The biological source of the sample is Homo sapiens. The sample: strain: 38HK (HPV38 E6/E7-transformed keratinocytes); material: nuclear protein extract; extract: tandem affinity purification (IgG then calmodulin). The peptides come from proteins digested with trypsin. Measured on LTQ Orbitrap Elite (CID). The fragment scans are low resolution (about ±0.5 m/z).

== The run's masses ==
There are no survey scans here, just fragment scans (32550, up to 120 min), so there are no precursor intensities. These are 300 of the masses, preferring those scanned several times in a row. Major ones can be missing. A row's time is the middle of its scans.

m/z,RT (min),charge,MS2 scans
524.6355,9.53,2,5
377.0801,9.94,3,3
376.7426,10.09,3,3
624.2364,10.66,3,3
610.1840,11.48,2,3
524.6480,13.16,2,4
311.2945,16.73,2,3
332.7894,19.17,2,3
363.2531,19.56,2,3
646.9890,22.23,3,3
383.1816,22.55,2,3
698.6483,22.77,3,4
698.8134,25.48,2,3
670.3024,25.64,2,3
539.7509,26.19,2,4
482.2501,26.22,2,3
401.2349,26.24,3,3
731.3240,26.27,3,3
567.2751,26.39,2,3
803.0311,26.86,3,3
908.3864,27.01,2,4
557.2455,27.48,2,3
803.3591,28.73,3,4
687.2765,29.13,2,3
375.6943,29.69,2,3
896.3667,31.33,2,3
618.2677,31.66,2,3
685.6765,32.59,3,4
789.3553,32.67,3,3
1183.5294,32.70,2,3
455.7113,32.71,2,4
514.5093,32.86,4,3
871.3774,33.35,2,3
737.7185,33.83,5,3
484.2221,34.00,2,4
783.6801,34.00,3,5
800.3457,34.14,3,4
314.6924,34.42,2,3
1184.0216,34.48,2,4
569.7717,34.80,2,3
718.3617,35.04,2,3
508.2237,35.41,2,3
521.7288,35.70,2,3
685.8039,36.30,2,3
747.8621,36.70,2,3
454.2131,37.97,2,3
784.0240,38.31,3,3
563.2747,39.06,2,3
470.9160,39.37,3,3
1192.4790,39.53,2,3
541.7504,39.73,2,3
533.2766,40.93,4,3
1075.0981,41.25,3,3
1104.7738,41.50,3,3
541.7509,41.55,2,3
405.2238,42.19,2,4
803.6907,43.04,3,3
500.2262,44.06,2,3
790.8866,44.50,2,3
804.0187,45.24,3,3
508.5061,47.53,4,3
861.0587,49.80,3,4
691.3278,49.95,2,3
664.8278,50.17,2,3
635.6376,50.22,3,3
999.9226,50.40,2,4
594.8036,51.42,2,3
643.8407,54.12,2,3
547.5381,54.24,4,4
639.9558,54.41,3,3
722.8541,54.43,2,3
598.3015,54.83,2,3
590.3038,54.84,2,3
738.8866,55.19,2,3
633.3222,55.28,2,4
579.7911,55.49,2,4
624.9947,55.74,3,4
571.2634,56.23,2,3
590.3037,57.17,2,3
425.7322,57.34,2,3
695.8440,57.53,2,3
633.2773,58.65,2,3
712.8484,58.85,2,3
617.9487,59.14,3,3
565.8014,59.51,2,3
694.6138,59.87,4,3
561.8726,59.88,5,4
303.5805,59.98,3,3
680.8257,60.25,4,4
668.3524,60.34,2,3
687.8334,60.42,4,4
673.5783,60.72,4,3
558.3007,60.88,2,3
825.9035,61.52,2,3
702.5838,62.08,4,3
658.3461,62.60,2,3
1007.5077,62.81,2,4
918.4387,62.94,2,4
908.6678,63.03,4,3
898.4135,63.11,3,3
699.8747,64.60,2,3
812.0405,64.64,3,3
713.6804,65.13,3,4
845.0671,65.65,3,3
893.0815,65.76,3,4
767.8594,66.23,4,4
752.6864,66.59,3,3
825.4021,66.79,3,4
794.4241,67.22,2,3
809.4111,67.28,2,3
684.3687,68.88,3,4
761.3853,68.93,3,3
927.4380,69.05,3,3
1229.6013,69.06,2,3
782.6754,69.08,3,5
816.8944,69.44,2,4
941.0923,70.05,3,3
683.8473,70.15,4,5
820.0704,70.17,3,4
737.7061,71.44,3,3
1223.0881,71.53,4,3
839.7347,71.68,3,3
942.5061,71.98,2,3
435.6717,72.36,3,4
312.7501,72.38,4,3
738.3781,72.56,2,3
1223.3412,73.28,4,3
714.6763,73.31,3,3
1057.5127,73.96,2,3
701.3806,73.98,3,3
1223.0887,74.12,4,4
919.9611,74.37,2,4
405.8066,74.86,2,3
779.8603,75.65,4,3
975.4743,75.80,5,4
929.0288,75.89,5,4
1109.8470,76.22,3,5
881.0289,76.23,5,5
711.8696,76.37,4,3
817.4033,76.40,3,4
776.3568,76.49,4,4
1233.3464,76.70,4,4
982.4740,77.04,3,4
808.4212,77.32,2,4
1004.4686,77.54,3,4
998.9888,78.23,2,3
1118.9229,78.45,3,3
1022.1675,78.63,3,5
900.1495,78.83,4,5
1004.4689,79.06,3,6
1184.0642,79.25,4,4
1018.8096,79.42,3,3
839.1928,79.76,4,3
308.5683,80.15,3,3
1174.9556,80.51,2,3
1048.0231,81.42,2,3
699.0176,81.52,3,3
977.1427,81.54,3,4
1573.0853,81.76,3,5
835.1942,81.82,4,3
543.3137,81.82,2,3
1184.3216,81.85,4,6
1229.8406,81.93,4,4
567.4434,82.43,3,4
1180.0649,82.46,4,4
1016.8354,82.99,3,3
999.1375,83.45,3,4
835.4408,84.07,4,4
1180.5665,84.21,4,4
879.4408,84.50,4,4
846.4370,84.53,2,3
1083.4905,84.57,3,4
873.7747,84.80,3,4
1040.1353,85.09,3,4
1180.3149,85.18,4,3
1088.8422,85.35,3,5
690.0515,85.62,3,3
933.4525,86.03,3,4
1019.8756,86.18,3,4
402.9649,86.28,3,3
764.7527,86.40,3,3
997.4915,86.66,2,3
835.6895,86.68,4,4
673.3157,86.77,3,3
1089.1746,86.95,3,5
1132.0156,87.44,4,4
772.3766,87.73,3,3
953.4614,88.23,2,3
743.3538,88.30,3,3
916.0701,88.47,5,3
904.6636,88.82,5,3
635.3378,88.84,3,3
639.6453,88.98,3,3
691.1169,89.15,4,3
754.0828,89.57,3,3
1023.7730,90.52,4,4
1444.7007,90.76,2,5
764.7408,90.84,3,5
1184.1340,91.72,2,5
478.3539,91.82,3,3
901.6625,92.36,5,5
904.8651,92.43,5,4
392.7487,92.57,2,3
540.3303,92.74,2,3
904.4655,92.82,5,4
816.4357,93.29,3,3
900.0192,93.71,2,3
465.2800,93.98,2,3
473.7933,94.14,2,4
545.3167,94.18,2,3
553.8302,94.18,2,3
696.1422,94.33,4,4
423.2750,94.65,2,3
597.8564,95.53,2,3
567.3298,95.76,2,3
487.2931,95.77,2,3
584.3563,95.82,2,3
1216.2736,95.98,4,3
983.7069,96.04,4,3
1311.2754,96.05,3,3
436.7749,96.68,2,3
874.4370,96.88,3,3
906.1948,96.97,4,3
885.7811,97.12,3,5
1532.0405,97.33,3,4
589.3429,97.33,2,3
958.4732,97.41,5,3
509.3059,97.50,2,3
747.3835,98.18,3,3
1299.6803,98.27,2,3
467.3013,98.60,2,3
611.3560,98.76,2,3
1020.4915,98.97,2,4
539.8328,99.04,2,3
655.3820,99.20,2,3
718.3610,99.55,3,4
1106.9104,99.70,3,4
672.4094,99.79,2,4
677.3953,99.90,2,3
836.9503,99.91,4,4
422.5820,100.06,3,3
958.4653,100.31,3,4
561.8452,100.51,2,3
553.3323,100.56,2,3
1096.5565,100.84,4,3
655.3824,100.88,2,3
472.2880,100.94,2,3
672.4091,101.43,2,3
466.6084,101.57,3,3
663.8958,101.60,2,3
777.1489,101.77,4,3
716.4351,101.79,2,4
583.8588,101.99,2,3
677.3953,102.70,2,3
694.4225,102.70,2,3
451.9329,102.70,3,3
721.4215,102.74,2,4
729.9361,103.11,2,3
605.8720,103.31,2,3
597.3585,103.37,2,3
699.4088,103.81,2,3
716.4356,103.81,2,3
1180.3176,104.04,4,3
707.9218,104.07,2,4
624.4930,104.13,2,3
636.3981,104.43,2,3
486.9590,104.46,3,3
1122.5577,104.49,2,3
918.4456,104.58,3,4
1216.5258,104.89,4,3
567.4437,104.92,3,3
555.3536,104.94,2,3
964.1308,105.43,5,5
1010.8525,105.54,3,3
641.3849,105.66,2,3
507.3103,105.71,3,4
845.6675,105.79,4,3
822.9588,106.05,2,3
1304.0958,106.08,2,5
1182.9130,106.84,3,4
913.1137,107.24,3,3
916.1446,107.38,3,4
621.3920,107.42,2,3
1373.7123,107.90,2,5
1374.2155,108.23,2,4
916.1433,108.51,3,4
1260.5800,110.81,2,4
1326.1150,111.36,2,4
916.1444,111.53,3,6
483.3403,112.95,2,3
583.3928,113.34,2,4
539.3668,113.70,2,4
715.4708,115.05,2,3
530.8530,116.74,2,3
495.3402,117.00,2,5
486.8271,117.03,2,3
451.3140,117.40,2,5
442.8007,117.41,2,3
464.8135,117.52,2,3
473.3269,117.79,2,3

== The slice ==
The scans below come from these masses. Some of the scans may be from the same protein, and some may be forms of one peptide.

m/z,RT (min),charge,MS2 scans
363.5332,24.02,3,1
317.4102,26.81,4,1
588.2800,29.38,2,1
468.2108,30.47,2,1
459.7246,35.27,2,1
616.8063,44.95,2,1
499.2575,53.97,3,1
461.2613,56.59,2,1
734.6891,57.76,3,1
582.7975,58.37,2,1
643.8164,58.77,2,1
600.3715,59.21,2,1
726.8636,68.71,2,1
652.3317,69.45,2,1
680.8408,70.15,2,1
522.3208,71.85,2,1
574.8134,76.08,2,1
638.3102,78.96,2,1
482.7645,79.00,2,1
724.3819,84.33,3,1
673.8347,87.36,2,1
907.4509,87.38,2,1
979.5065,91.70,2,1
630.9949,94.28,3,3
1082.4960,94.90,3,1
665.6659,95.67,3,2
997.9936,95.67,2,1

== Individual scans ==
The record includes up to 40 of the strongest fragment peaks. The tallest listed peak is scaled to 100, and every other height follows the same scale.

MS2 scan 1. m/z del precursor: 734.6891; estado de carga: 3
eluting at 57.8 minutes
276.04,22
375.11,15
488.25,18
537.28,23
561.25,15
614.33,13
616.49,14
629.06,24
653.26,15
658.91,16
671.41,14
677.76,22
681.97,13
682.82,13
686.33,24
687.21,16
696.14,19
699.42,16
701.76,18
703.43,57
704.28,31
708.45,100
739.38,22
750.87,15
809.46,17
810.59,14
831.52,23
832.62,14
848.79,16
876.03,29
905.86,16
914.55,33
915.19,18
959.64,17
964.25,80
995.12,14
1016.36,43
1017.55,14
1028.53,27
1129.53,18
Sequences that fit:
1. [Carbamyl]-QLDDKDEEINQQSQLVEK | favoured, 75%
2. another sequence or form | outside chance, 25%
Matched peaks:
m/z 276.04: y2
m/z 375.11: y3
m/z 488.25: y4
m/z 537.28: y9++
m/z 616.49: y5
m/z 686.33: b11++ or y6-NH3
m/z 703.43: y6
m/z 704.28: y6 isotope
m/z 831.52: y7
m/z 832.62: y7 isotope
m/z 914.55: b15++
m/z 959.64: y8 or y16++
m/z 964.25: b16++
m/z 1016.36: b8 or y17++
m/z 1028.53: b17++
m/z 1129.53: b9

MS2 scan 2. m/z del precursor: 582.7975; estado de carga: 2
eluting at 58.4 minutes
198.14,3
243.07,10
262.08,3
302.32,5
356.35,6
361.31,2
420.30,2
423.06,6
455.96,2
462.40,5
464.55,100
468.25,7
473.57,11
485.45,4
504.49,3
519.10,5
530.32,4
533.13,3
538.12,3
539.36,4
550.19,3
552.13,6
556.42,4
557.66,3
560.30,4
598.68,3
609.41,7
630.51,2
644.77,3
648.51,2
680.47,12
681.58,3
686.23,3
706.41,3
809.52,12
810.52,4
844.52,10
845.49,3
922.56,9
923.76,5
Sequences that fit:
1. [Carbamidomethyl]-ANLEAFTVDK | favoured, 75%
2. another sequence or form | outside chance, 25%
Matched peaks:
m/z 243.07: b2
m/z 356.35: b3
m/z 361.31: y3
m/z 462.40: y4
m/z 468.25: b4-NH3
m/z 485.45: b4
m/z 539.36: b5-NH3
m/z 556.42: b5
m/z 609.41: y5
m/z 680.47: y6
m/z 681.58: y6 isotope
m/z 809.52: y7
m/z 810.52: y7 isotope
m/z 922.56: y8
m/z 923.76: y8 isotope

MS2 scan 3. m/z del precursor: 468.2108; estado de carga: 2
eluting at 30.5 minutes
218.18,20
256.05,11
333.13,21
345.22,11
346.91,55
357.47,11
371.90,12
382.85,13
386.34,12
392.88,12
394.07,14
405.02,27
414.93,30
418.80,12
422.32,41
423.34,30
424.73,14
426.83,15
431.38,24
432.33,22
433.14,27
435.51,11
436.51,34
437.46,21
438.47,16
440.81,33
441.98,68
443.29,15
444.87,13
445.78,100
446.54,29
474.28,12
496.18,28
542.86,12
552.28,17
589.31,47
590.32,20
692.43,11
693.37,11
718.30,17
Sequences that fit: unassigned

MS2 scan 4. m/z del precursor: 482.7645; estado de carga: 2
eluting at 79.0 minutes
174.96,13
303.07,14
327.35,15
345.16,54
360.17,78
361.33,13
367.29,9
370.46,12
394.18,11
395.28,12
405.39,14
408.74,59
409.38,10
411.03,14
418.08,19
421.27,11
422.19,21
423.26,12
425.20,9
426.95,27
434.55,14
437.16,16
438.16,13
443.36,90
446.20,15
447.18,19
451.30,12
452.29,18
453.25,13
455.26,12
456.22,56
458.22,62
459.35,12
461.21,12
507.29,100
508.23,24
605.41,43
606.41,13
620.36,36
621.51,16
Sequences that fit:
1. [Carbamyl]-STLLFGQR | probable, 90%
Matched peaks:
m/z 174.96: y1
m/z 303.07: y2
m/z 345.16: b3
m/z 360.17: y3
m/z 361.33: y3 isotope
m/z 367.29: y6++
m/z 458.22: b4
m/z 459.35: b4 isotope
m/z 507.29: y4
m/z 508.23: y4 isotope
m/z 605.41: b5
m/z 606.41: b5 isotope
m/z 620.36: y5
m/z 621.51: y5 isotope

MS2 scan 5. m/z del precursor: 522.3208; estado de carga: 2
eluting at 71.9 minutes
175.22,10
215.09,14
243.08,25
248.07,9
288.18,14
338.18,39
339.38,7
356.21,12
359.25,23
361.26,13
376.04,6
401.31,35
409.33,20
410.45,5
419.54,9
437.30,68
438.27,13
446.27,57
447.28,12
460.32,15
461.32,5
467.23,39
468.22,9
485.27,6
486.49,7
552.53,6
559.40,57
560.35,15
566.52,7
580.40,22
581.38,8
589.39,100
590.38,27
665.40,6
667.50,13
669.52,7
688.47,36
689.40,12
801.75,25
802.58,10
Sequences that fit:
1. EILVEVLTK | secure, 99%
Matched peaks:
m/z 215.09: a2
m/z 243.08: b2
m/z 248.07: y2
m/z 338.18: b3-H2O
m/z 356.21: b3
m/z 361.26: y3
m/z 401.31: y7++
m/z 437.30: b4-H2O
m/z 438.27: b4-H2O isotope
m/z 460.32: y4
m/z 461.32: y4 isotope
m/z 589.39: y5
m/z 590.38: y5 isotope
m/z 665.40: b6-H2O
m/z 688.47: y6
m/z 689.40: y6 isotope

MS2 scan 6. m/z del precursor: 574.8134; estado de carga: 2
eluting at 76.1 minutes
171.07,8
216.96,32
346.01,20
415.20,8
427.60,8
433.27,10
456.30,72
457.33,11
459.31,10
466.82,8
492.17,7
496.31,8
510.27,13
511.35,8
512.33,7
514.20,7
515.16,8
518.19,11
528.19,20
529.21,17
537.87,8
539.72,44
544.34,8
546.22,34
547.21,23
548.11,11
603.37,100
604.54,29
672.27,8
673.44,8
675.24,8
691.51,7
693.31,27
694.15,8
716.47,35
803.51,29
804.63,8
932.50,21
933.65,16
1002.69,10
Sequences that fit:
1. TDESLFPVLK | secure, 99%
Matched peaks:
m/z 216.96: b2
m/z 346.01: b3
m/z 415.20: b4-H2O
m/z 433.27: b4
m/z 456.30: y4
m/z 457.33: y4 isotope
m/z 466.82: y8++
m/z 518.19: a5
m/z 528.19: b5-H2O
m/z 546.22: b5
m/z 603.37: y5
m/z 604.54: y5 isotope
m/z 675.24: b6-H2O
m/z 693.31: b6
m/z 694.15: b6 isotope
m/z 716.47: y6
m/z 803.51: y7
m/z 804.63: y7 isotope
m/z 932.50: y8

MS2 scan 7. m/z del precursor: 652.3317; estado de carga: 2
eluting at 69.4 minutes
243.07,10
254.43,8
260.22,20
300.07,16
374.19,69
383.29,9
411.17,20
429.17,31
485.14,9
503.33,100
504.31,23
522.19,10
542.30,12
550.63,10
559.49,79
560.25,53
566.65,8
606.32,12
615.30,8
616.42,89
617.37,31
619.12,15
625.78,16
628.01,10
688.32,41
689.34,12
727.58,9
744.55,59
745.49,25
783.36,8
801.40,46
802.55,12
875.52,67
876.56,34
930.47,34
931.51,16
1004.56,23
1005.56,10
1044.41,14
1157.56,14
Sequences that fit:
1. ADLEMQIENLK | secure, 99%
Matched peaks:
m/z 260.22: y2
m/z 300.07: b3
m/z 374.19: y3
m/z 411.17: b4-H2O
m/z 429.17: b4
m/z 503.33: y4
m/z 504.31: y4 isotope
m/z 542.30: b5-H2O
m/z 559.49: y9++
m/z 616.42: y5
m/z 617.37: y5 isotope
m/z 688.32: b6
m/z 689.34: b6 isotope
m/z 744.55: y6
m/z 745.49: y6 isotope
m/z 783.36: b7-H2O
m/z 801.40: b7
m/z 802.55: b7 isotope
m/z 875.52: y7
m/z 876.56: y7 isotope
m/z 930.47: b8
m/z 931.51: b8 isotope
m/z 1004.56: y8
m/z 1005.56: y8 isotope
m/z 1044.41: b9
m/z 1157.56: b10

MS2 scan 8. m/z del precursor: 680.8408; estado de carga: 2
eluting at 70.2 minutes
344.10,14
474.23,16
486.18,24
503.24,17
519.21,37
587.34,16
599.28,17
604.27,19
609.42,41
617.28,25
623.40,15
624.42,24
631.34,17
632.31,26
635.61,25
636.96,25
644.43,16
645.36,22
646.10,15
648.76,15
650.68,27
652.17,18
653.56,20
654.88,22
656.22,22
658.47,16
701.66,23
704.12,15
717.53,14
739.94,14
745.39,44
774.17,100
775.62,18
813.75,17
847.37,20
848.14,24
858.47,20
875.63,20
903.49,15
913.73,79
Sequences that fit: unassigned

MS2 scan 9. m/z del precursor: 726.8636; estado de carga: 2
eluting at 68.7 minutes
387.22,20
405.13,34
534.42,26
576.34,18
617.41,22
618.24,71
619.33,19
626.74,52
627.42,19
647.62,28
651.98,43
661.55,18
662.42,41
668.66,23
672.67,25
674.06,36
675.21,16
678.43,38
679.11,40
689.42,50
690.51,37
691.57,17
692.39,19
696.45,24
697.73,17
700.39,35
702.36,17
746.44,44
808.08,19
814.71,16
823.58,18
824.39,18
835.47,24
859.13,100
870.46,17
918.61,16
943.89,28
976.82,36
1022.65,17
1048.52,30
Sequences that fit:
1. SLTEYLQNVEQ[Deamidated]K | probable, 90%
Matched peaks:
m/z 387.22: y3-H2O
m/z 405.13: y3
m/z 576.34: b5-H2O or y9++
m/z 618.24: y5
m/z 619.33: y5 isotope
m/z 626.74: y10++
m/z 746.44: y6
m/z 835.47: b7
m/z 859.13: y7
m/z 1022.65: y8
m/z 1048.52: b9

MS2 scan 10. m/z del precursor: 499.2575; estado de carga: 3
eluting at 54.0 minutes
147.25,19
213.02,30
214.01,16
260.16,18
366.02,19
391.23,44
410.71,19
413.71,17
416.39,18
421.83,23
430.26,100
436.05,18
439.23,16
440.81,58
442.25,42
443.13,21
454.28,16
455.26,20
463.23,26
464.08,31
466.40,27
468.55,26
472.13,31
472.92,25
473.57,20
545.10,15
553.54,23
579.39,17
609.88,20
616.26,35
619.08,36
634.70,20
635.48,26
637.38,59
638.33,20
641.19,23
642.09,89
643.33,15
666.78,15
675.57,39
Sequences that fit:
1. [Carbamidomethyl]-RTTAENEFVMLK | probable, 85%
2. another sequence or form | outside chance, 15%
Matched peaks:
m/z 147.25: y1
m/z 260.16: y2
m/z 366.02: b6++
m/z 391.23: y3
m/z 416.39: b3
m/z 430.26: b7++
m/z 440.81: y7++
m/z 553.54: b9++
m/z 609.88: b10-H2O++
m/z 616.26: b5
m/z 619.08: b10++
m/z 637.38: y5
m/z 638.33: y5 isotope
m/z 642.09: y11++
m/z 675.57: b11++

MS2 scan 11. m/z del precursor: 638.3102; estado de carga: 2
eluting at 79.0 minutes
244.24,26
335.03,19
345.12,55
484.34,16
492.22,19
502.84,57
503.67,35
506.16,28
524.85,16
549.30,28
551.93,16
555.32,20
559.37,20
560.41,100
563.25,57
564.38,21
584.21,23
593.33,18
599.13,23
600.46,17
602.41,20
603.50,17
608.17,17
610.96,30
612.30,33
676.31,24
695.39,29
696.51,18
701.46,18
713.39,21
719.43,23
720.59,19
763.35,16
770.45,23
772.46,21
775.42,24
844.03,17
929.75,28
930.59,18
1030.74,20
Sequences that fit:
1. [Carbamyl]-ILQDSLGGNC[Carbamidomethyl]R | probable, 90%
Matched peaks:
m/z 335.03: y2
m/z 506.16: y4
m/z 560.41: y10++
m/z 563.25: y5
m/z 564.38: y5 isotope
m/z 676.31: y6
m/z 695.39: b6-H2O
m/z 713.39: b6
m/z 763.35: y7
m/z 770.45: b7

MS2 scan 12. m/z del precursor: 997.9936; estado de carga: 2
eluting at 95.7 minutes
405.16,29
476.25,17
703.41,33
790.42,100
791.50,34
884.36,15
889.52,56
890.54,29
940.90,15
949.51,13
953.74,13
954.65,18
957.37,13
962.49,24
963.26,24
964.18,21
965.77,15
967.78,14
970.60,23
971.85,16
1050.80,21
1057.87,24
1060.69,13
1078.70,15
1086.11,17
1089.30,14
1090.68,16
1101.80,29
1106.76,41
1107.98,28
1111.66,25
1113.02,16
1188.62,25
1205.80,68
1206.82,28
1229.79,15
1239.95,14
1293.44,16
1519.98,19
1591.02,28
Sequences that fit:
1. DLMENYQIVVSNLATER | secure, 99%
Matched peaks:
m/z 405.16: y3
m/z 476.25: y4
m/z 703.41: y6
m/z 790.42: y7
m/z 791.50: y7 isotope
m/z 884.36: y15++
m/z 889.52: y8
m/z 890.54: y8 isotope
m/z 940.90: y16++
m/z 970.60: y9-H2O
m/z 1101.80: y10
m/z 1106.76: b9
m/z 1188.62: b10-NH3
m/z 1205.80: b10
m/z 1206.82: b10 isotope
m/z 1229.79: y11
m/z 1519.98: b13
m/z 1591.02: b14

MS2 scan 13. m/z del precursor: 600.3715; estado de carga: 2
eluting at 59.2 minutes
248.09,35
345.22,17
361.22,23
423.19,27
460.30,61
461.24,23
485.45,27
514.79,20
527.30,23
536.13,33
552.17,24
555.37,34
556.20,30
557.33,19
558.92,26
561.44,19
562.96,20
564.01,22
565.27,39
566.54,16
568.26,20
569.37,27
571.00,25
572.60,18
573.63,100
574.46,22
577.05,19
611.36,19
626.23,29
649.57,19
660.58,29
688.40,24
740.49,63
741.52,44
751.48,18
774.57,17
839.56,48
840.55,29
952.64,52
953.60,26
Compared with scan 5, this peptide measures about 156.10 Da heavier. Recurring here: that scan's y2, y3, y4 and y6.
Sequences that fit:
1. REILVEVLTK | secure, 99%
Matched peaks:
m/z 248.09: y2
m/z 361.22: y3
m/z 460.30: y4
m/z 461.24: y4 isotope
m/z 611.36: b5
m/z 688.40: y6
m/z 740.49: b6
m/z 839.56: b7
m/z 840.55: b7 isotope
m/z 952.64: b8
m/z 953.60: b8 isotope

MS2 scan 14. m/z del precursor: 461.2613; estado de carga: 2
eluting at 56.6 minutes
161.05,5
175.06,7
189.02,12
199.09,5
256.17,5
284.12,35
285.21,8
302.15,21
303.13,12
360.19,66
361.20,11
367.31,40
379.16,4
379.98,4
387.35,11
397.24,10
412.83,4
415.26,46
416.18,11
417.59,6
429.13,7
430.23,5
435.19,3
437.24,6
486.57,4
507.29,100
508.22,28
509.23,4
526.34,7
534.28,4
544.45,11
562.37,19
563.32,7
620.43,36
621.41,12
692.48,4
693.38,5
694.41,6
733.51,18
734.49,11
Compared with scan 4, this peptide measures about 43.01 Da lighter. Shared peaks include scan 4's y1, y2, y3, y4, y5 and y6++. Shifted by that mass: scan 4's b3 to 302.15, b4 to 415.26, b5 to 562.37.
Sequences that fit:
1. STLLFGQR | secure, 99%
Matched peaks:
m/z 161.05: a2
m/z 175.06: y1
m/z 189.02: b2
m/z 284.12: b3-H2O
m/z 302.15: b3
m/z 303.13: y2
m/z 360.19: y3
m/z 361.20: y3 isotope
m/z 367.31: y6++
m/z 397.24: b4-H2O
m/z 415.26: b4
m/z 416.18: b4 isotope
m/z 507.29: y4
m/z 508.22: y4 isotope
m/z 544.45: b5-H2O
m/z 562.37: b5
m/z 563.32: b5 isotope
m/z 620.43: y5
m/z 621.41: y5 isotope
m/z 733.51: y6
m/z 734.49: y6 isotope

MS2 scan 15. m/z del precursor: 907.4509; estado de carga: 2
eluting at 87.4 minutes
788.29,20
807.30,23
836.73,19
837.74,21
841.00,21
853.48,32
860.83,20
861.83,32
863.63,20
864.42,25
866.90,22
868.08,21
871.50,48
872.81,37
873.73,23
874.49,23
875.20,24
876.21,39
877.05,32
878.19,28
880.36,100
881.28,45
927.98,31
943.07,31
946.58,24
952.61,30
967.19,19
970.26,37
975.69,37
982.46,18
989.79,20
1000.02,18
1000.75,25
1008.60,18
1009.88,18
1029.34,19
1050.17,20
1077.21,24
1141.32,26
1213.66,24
Sequences that fit:
1. FLNILDQVC[Carbamidomethyl]IQC[Carbamidomethyl]YK | uncertain, 60%
2. another sequence or form | uncertain, 40%
Matched peaks:
m/z 871.50: y6
m/z 970.26: y7
m/z 1213.66: y9

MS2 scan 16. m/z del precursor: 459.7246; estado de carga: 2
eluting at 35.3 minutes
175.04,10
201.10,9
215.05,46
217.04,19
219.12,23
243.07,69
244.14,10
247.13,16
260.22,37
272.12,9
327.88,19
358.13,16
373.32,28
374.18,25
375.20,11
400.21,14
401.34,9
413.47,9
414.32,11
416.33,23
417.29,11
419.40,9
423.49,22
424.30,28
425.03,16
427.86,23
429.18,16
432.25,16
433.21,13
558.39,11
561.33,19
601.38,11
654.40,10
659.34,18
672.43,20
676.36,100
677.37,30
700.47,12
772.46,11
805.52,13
Sequences that fit:
1. IEDGEDLK | secure, 98%
Matched peaks:
m/z 215.05: a2
m/z 243.07: b2
m/z 260.22: y2
m/z 358.13: b3
m/z 561.33: y5
m/z 659.34: b6
m/z 676.36: y6
m/z 677.37: y6 isotope
m/z 772.46: b7
m/z 805.52: y7

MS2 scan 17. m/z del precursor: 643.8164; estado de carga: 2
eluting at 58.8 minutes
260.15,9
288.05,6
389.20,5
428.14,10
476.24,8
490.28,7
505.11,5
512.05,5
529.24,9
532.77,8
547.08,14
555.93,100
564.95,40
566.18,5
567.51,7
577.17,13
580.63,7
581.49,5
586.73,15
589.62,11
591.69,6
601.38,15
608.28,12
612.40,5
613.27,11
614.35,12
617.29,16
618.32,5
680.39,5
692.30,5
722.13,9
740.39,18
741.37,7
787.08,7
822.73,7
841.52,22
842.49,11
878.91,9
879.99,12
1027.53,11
Sequences that fit:
1. SATWTYSTELK | secure, 99%
Matched peaks:
m/z 260.15: b3 or y2
m/z 389.20: y3
m/z 428.14: b4-H2O
m/z 490.28: y4
m/z 529.24: b5-H2O
m/z 547.08: b5
m/z 555.93: y9-H2O++
m/z 564.95: y9++
m/z 577.17: y5
m/z 692.30: b6-H2O
m/z 740.39: y6
m/z 741.37: y6 isotope
m/z 841.52: y7
m/z 842.49: y7 isotope
m/z 1027.53: y8 or b9

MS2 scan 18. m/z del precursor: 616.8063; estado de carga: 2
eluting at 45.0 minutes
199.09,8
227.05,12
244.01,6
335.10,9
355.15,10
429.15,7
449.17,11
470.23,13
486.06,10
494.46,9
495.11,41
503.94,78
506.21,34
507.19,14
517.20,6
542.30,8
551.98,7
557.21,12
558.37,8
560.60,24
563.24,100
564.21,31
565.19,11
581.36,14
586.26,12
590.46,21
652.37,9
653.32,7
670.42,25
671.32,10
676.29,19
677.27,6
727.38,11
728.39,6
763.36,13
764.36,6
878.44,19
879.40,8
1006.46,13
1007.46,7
Compared with scan 11, this peptide measures about 43.01 Da lighter. Shared peaks include scan 11's y2, y4, y5, y6 and y7. Shifted by that mass: scan 11's b6 to 670.42, b7 to 727.38.
Sequences that fit:
1. ILQDSLGGNC[Carbamidomethyl]R | secure, 99%
Matched peaks:
m/z 199.09: a2
m/z 227.05: b2
m/z 335.10: y2
m/z 355.15: b3
m/z 449.17: y3
m/z 470.23: b4
m/z 503.94: y9++
m/z 506.21: y4
m/z 507.19: y4 isotope
m/z 557.21: b5
m/z 563.24: y5
m/z 564.21: y5 isotope
m/z 652.37: b6-H2O
m/z 670.42: b6
m/z 671.32: b6 isotope
m/z 676.29: y6
m/z 677.27: y6 isotope
m/z 727.38: b7
m/z 728.39: b7 isotope
m/z 763.36: y7
m/z 764.36: y7 isotope
m/z 878.44: y8
m/z 879.40: y8 isotope
m/z 1006.46: y9
m/z 1007.46: y9 isotope

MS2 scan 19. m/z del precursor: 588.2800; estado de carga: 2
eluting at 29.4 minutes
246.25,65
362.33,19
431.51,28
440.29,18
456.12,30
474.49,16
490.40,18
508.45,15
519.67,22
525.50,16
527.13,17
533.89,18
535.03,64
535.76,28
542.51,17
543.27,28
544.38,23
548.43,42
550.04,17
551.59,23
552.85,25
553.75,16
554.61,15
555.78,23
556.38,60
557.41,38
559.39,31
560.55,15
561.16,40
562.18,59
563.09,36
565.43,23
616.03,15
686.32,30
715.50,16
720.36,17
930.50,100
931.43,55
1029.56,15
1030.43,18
Sequences that fit:
1. RALDDDEDVK | probable, 95%
Matched peaks:
m/z 246.25: y2
m/z 456.12: b4
m/z 490.40: y4
m/z 686.32: b6
m/z 720.36: y6
m/z 930.50: b8
m/z 931.43: b8 isotope
m/z 1029.56: b9

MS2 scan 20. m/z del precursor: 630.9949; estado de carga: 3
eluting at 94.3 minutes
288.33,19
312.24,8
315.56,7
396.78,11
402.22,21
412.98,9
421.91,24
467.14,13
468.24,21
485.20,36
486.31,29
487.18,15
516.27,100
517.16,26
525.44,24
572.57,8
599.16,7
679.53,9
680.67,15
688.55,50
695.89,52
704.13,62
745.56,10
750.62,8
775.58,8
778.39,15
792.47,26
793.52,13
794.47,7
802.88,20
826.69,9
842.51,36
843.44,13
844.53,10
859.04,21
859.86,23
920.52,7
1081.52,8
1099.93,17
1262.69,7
Sequences that fit:
1. QNLEPLFEQYINNLR | secure, 99%
Matched peaks:
m/z 288.33: y2
m/z 315.56: y5++
m/z 396.78: y6++
m/z 402.22: y3
m/z 412.98: b7-H2O++
m/z 421.91: b7++
m/z 467.14: b4-H2O
m/z 468.24: b4-NH3
m/z 485.20: b4
m/z 516.27: y4
m/z 517.16: y4 isotope
m/z 525.44: y8++
m/z 599.16: y9++
m/z 679.53: b11-H2O++
m/z 688.55: b11++
m/z 704.13: y11++
m/z 745.56: b12++
m/z 775.58: y6-NH3
m/z 792.47: y6
m/z 793.52: y6 isotope
m/z 802.88: b13++
m/z 842.51: b7
m/z 843.44: b7 isotope
m/z 859.04: b14++
m/z 920.52: y7
m/z 1081.52: b9-H2O
m/z 1262.69: b10

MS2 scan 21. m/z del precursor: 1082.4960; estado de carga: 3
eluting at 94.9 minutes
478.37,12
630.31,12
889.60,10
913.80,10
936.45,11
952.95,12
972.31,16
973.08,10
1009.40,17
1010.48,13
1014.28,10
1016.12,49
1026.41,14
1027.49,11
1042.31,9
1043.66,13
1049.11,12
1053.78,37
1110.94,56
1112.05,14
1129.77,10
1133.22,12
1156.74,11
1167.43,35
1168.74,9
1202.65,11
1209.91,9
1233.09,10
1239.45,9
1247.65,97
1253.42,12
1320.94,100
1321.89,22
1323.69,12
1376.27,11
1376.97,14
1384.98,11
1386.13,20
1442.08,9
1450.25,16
Sequences that fit:
1. NSFEQFC[Carbamidomethyl]INYANEQLQYYFNQHIFK | probable, 90%
Matched peaks:
m/z 478.37: b4
m/z 630.31: y9++
m/z 936.45: y14++
m/z 972.31: y15++
m/z 1009.40: b8-NH3
m/z 1010.48: b8-NH3 isotope
m/z 1026.41: b8
m/z 1027.49: b8 isotope
m/z 1053.78: y16++
m/z 1110.94: y17++
m/z 1167.43: y18++
m/z 1320.94: y20++
m/z 1384.98: y21++

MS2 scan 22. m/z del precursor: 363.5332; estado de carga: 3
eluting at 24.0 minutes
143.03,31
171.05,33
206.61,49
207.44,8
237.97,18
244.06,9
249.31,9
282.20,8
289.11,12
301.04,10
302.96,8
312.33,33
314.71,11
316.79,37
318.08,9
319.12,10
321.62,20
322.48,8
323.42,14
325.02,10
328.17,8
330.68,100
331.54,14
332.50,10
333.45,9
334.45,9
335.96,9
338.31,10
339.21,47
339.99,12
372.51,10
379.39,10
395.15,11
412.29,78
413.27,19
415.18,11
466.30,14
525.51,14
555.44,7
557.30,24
Sequences that fit:
1. SVHAAPNPAPK | secure, 99%
Matched peaks:
m/z 206.61: y4++
m/z 244.06: y2
m/z 282.20: b6++
m/z 312.33: y6++
m/z 339.21: b7++
m/z 395.15: b4
m/z 412.29: y4
m/z 413.27: y4 isotope
m/z 466.30: b5

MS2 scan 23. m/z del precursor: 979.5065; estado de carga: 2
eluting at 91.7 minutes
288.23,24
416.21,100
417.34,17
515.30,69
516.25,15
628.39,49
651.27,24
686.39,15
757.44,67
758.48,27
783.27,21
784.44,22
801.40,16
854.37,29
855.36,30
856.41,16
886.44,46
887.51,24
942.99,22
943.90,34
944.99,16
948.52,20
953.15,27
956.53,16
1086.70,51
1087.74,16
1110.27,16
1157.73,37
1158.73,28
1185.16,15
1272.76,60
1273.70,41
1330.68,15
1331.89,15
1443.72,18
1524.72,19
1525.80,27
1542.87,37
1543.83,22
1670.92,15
Sequences that fit:
1. QLEESVDALSEELVQLR | secure, 99%
Matched peaks:
m/z 288.23: y2
m/z 416.21: y3
m/z 417.34: y3 isotope
m/z 515.30: y4
m/z 516.25: y4 isotope
m/z 628.39: y5
m/z 686.39: b6
m/z 757.44: y6
m/z 758.48: y6 isotope
m/z 783.27: b7-H2O
m/z 784.44: b7-NH3
m/z 801.40: b7
m/z 854.37: b8-H2O
m/z 855.36: b8-NH3
m/z 856.41: b8-NH3 isotope
m/z 886.44: y7
m/z 887.51: y7 isotope
m/z 956.53: y8-NH3
m/z 1086.70: y9
m/z 1087.74: y9 isotope
m/z 1157.73: y10
m/z 1158.73: y10 isotope
m/z 1272.76: y11
m/z 1273.70: y11 isotope
m/z 1330.68: b12
m/z 1443.72: b13
m/z 1524.72: b14-H2O
m/z 1525.80: b14-NH3
m/z 1542.87: b14
m/z 1543.83: b14 isotope
m/z 1670.92: b15

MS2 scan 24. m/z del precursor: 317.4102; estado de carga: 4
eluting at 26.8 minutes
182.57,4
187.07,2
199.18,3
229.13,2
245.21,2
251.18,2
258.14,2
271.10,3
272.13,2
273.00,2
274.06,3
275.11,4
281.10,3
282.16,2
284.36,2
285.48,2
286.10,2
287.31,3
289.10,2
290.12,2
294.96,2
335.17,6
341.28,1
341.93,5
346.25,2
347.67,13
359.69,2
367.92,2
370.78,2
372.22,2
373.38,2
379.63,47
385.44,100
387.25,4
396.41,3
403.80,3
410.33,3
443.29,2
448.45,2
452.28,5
Sequences that fit:
1. LLHC[Carbamidomethyl]GHTIC[Carbamidomethyl]R | secure, 99%
Matched peaks:
m/z 199.18: a2
m/z 335.17: y2
m/z 347.67: y8+++
m/z 385.44: y9+++

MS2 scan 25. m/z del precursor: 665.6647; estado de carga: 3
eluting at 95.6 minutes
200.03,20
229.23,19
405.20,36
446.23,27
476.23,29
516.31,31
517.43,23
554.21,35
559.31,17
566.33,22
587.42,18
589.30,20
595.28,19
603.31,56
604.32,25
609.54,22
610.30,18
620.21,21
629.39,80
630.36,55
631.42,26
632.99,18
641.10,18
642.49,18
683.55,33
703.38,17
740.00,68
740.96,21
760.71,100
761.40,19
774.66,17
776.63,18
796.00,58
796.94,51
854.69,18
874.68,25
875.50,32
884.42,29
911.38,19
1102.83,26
The same neutral mass as scan 12, in a different charge state and at about the same time. Recurring here: that scan's y3, y4, y6 and y15++.
Sequences that fit:
1. DLMENYQIVVSNLATER | probable, 90%
Matched peaks:
m/z 229.23: b2
m/z 405.20: y3
m/z 476.23: y4
m/z 554.21: b9++
m/z 589.30: y5
m/z 603.31: b5 or b10++
m/z 703.38: y6
m/z 760.71: b13++
m/z 796.00: b14++
m/z 884.42: y15++
m/z 911.38: b16++

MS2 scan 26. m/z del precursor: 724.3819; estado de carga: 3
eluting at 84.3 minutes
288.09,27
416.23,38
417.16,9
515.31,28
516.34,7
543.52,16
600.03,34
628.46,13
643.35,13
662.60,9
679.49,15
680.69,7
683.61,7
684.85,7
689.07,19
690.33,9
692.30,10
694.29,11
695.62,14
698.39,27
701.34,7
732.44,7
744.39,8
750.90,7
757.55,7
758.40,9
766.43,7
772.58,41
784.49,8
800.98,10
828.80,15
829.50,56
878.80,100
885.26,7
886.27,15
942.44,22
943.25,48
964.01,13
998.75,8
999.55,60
Compared with scan 23, the neutral mass is about 213.13 Da heavier. The peaks in common include scan 23's y2, y3, y4, y5, y6 and y7.
Sequences that fit:
1. [Carbamidomethyl]-RQLEESVDALSEELVQLR | uncertain, 50%
2. RQLEESVD[Carbamidomethyl]ALSEELVQLR | outside chance, 5%
3. another sequence or form | uncertain, 45%
These differ only in where the modification sits.
Matched peaks, assuming the first:
m/z 288.09: y2
m/z 416.23: y3
m/z 417.16: y3 isotope
m/z 515.31: y4
m/z 516.34: y4 isotope
m/z 543.52: b9++
m/z 600.03: b10++
m/z 628.46: y5
m/z 643.35: b11++
m/z 757.55: y6
m/z 772.58: b13++
m/z 828.80: b14++
m/z 878.80: b15++
m/z 886.27: y7
m/z 942.44: b16++

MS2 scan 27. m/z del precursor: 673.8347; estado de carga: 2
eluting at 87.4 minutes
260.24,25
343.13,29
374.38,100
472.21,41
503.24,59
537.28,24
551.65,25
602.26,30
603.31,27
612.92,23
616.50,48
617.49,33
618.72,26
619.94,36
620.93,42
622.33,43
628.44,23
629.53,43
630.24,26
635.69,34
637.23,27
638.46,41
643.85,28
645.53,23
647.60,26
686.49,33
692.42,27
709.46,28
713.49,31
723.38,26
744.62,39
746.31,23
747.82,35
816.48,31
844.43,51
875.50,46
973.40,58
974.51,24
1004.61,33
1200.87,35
Against scan 7, the neutral mass is about 43.01 Da heavier. Recurring here: that scan's y2, y3, y4, y5, y6, y7 and y8. Moved by the same mass: that scan's b3 to 343.13, b4 to 472.21, b7 to 844.43, b8 to 973.40.
Sequences that fit:
1. [Carbamyl]-ADLEMQIENLK | probable, 85%
2. another sequence or form | outside chance, 15%
Matched peaks:
m/z 260.24: y2
m/z 343.13: b3
m/z 374.38: y3
m/z 472.21: b4
m/z 503.24: y4
m/z 616.50: y5
m/z 744.62: y6
m/z 844.43: b7
m/z 875.50: y7
m/z 973.40: b8
m/z 974.51: b8 isotope
m/z 1004.61: y8

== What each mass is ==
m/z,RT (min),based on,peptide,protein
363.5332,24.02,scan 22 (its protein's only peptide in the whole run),SVHAAPNPAPK,COBLL1 (rests on one peptide)
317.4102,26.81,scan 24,LLHC[Carbamidomethyl]GHTIC[Carbamidomethyl]R,TRIM32
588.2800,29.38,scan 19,RALDDDEDVK,ERCC5
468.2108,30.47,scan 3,unlabelled,-
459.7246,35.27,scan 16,IEDGEDLK,MYO9B
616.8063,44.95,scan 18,ILQDSLGGNC[Carbamidomethyl]R,KIF5B (or a close relative)
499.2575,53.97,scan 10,[Carbamidomethyl]-RTTAENEFVMLK,KRT5 (or a close relative)
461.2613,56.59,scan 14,STLLFGQR,KIF5B
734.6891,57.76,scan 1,[Carbamyl]-QLDDKDEEINQQSQLVEK (uncertain),"KIF5B, if the peptide is right"
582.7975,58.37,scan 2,[Carbamidomethyl]-ANLEAFTVDK (uncertain),"KIF5B, if the peptide is right"
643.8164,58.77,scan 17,SATWTYSTELK,TP63
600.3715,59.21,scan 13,REILVEVLTK,MYO9B
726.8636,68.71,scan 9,SLTEYLQNVEQ[Deamidated]K,KIF5B
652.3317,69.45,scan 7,ADLEMQIENLK,KRT17 (or a close relative)
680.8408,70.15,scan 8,unlabelled,-
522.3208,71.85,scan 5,EILVEVLTK,MYO9B
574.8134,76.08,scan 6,TDESLFPVLK,ERCC5
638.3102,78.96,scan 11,[Carbamyl]-ILQDSLGGNC[Carbamidomethyl]R,KIF5B (or a close relative)
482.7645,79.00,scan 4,[Carbamyl]-STLLFGQR,KIF5B
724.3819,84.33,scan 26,[Carbamidomethyl]-RQLEESVDALSEELVQLR (uncertain),"KIF5B, if the peptide is right"
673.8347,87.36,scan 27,[Carbamyl]-ADLEMQIENLK,KRT17 (or a close relative)
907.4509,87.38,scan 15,FLNILDQVC[Carbamidomethyl]IQC[Carbamidomethyl]YK (uncertain),"TUT7, if the peptide is right"
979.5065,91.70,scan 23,QLEESVDALSEELVQLR,KIF5B
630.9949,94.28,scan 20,QNLEPLFEQYINNLR,KRT5 (or a close relative)
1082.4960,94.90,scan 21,NSFEQFC[Carbamidomethyl]INYANEQLQYYFNQHIFK,MYO9B
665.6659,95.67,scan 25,DLMENYQIVVSNLATER,MYO9B
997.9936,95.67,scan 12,DLMENYQIVVSNLATER,MYO9B

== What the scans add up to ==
- Scans 4, 9, 11, 14, 18 and 23: 4 peptides of Kinesin-1 heavy chain (KIF5B, P33176). These scans cover residues 285-295, 314-321, 645-656 and 659-675 of its 963 residues. 1 of the peptides could also come from a close relative. Scans 1, 2 and 26 may belong here too.
- Scans 5, 12, 13, 16, 21 and 25: 5 peptides of Unconventional myosin-IXb (MYO9B, Q13459). These scans cover residues 371-378, 446-455, 530-554 and 1564-1580 of its 2157 residues.
- Scans 6 and 19: 2 peptides of DNA excision repair protein ERCC-5 (ERCC5, P28715). These scans cover residues 393-402 and 973-982 of its 1186 residues.
- Scans 10 and 20: 2 peptides of Keratin, type II cytoskeletal 5 (KRT5, P13647). These scans cover residues 213-227 and 265-276 of its 590 residues. 1 of the peptides could also come from a close relative.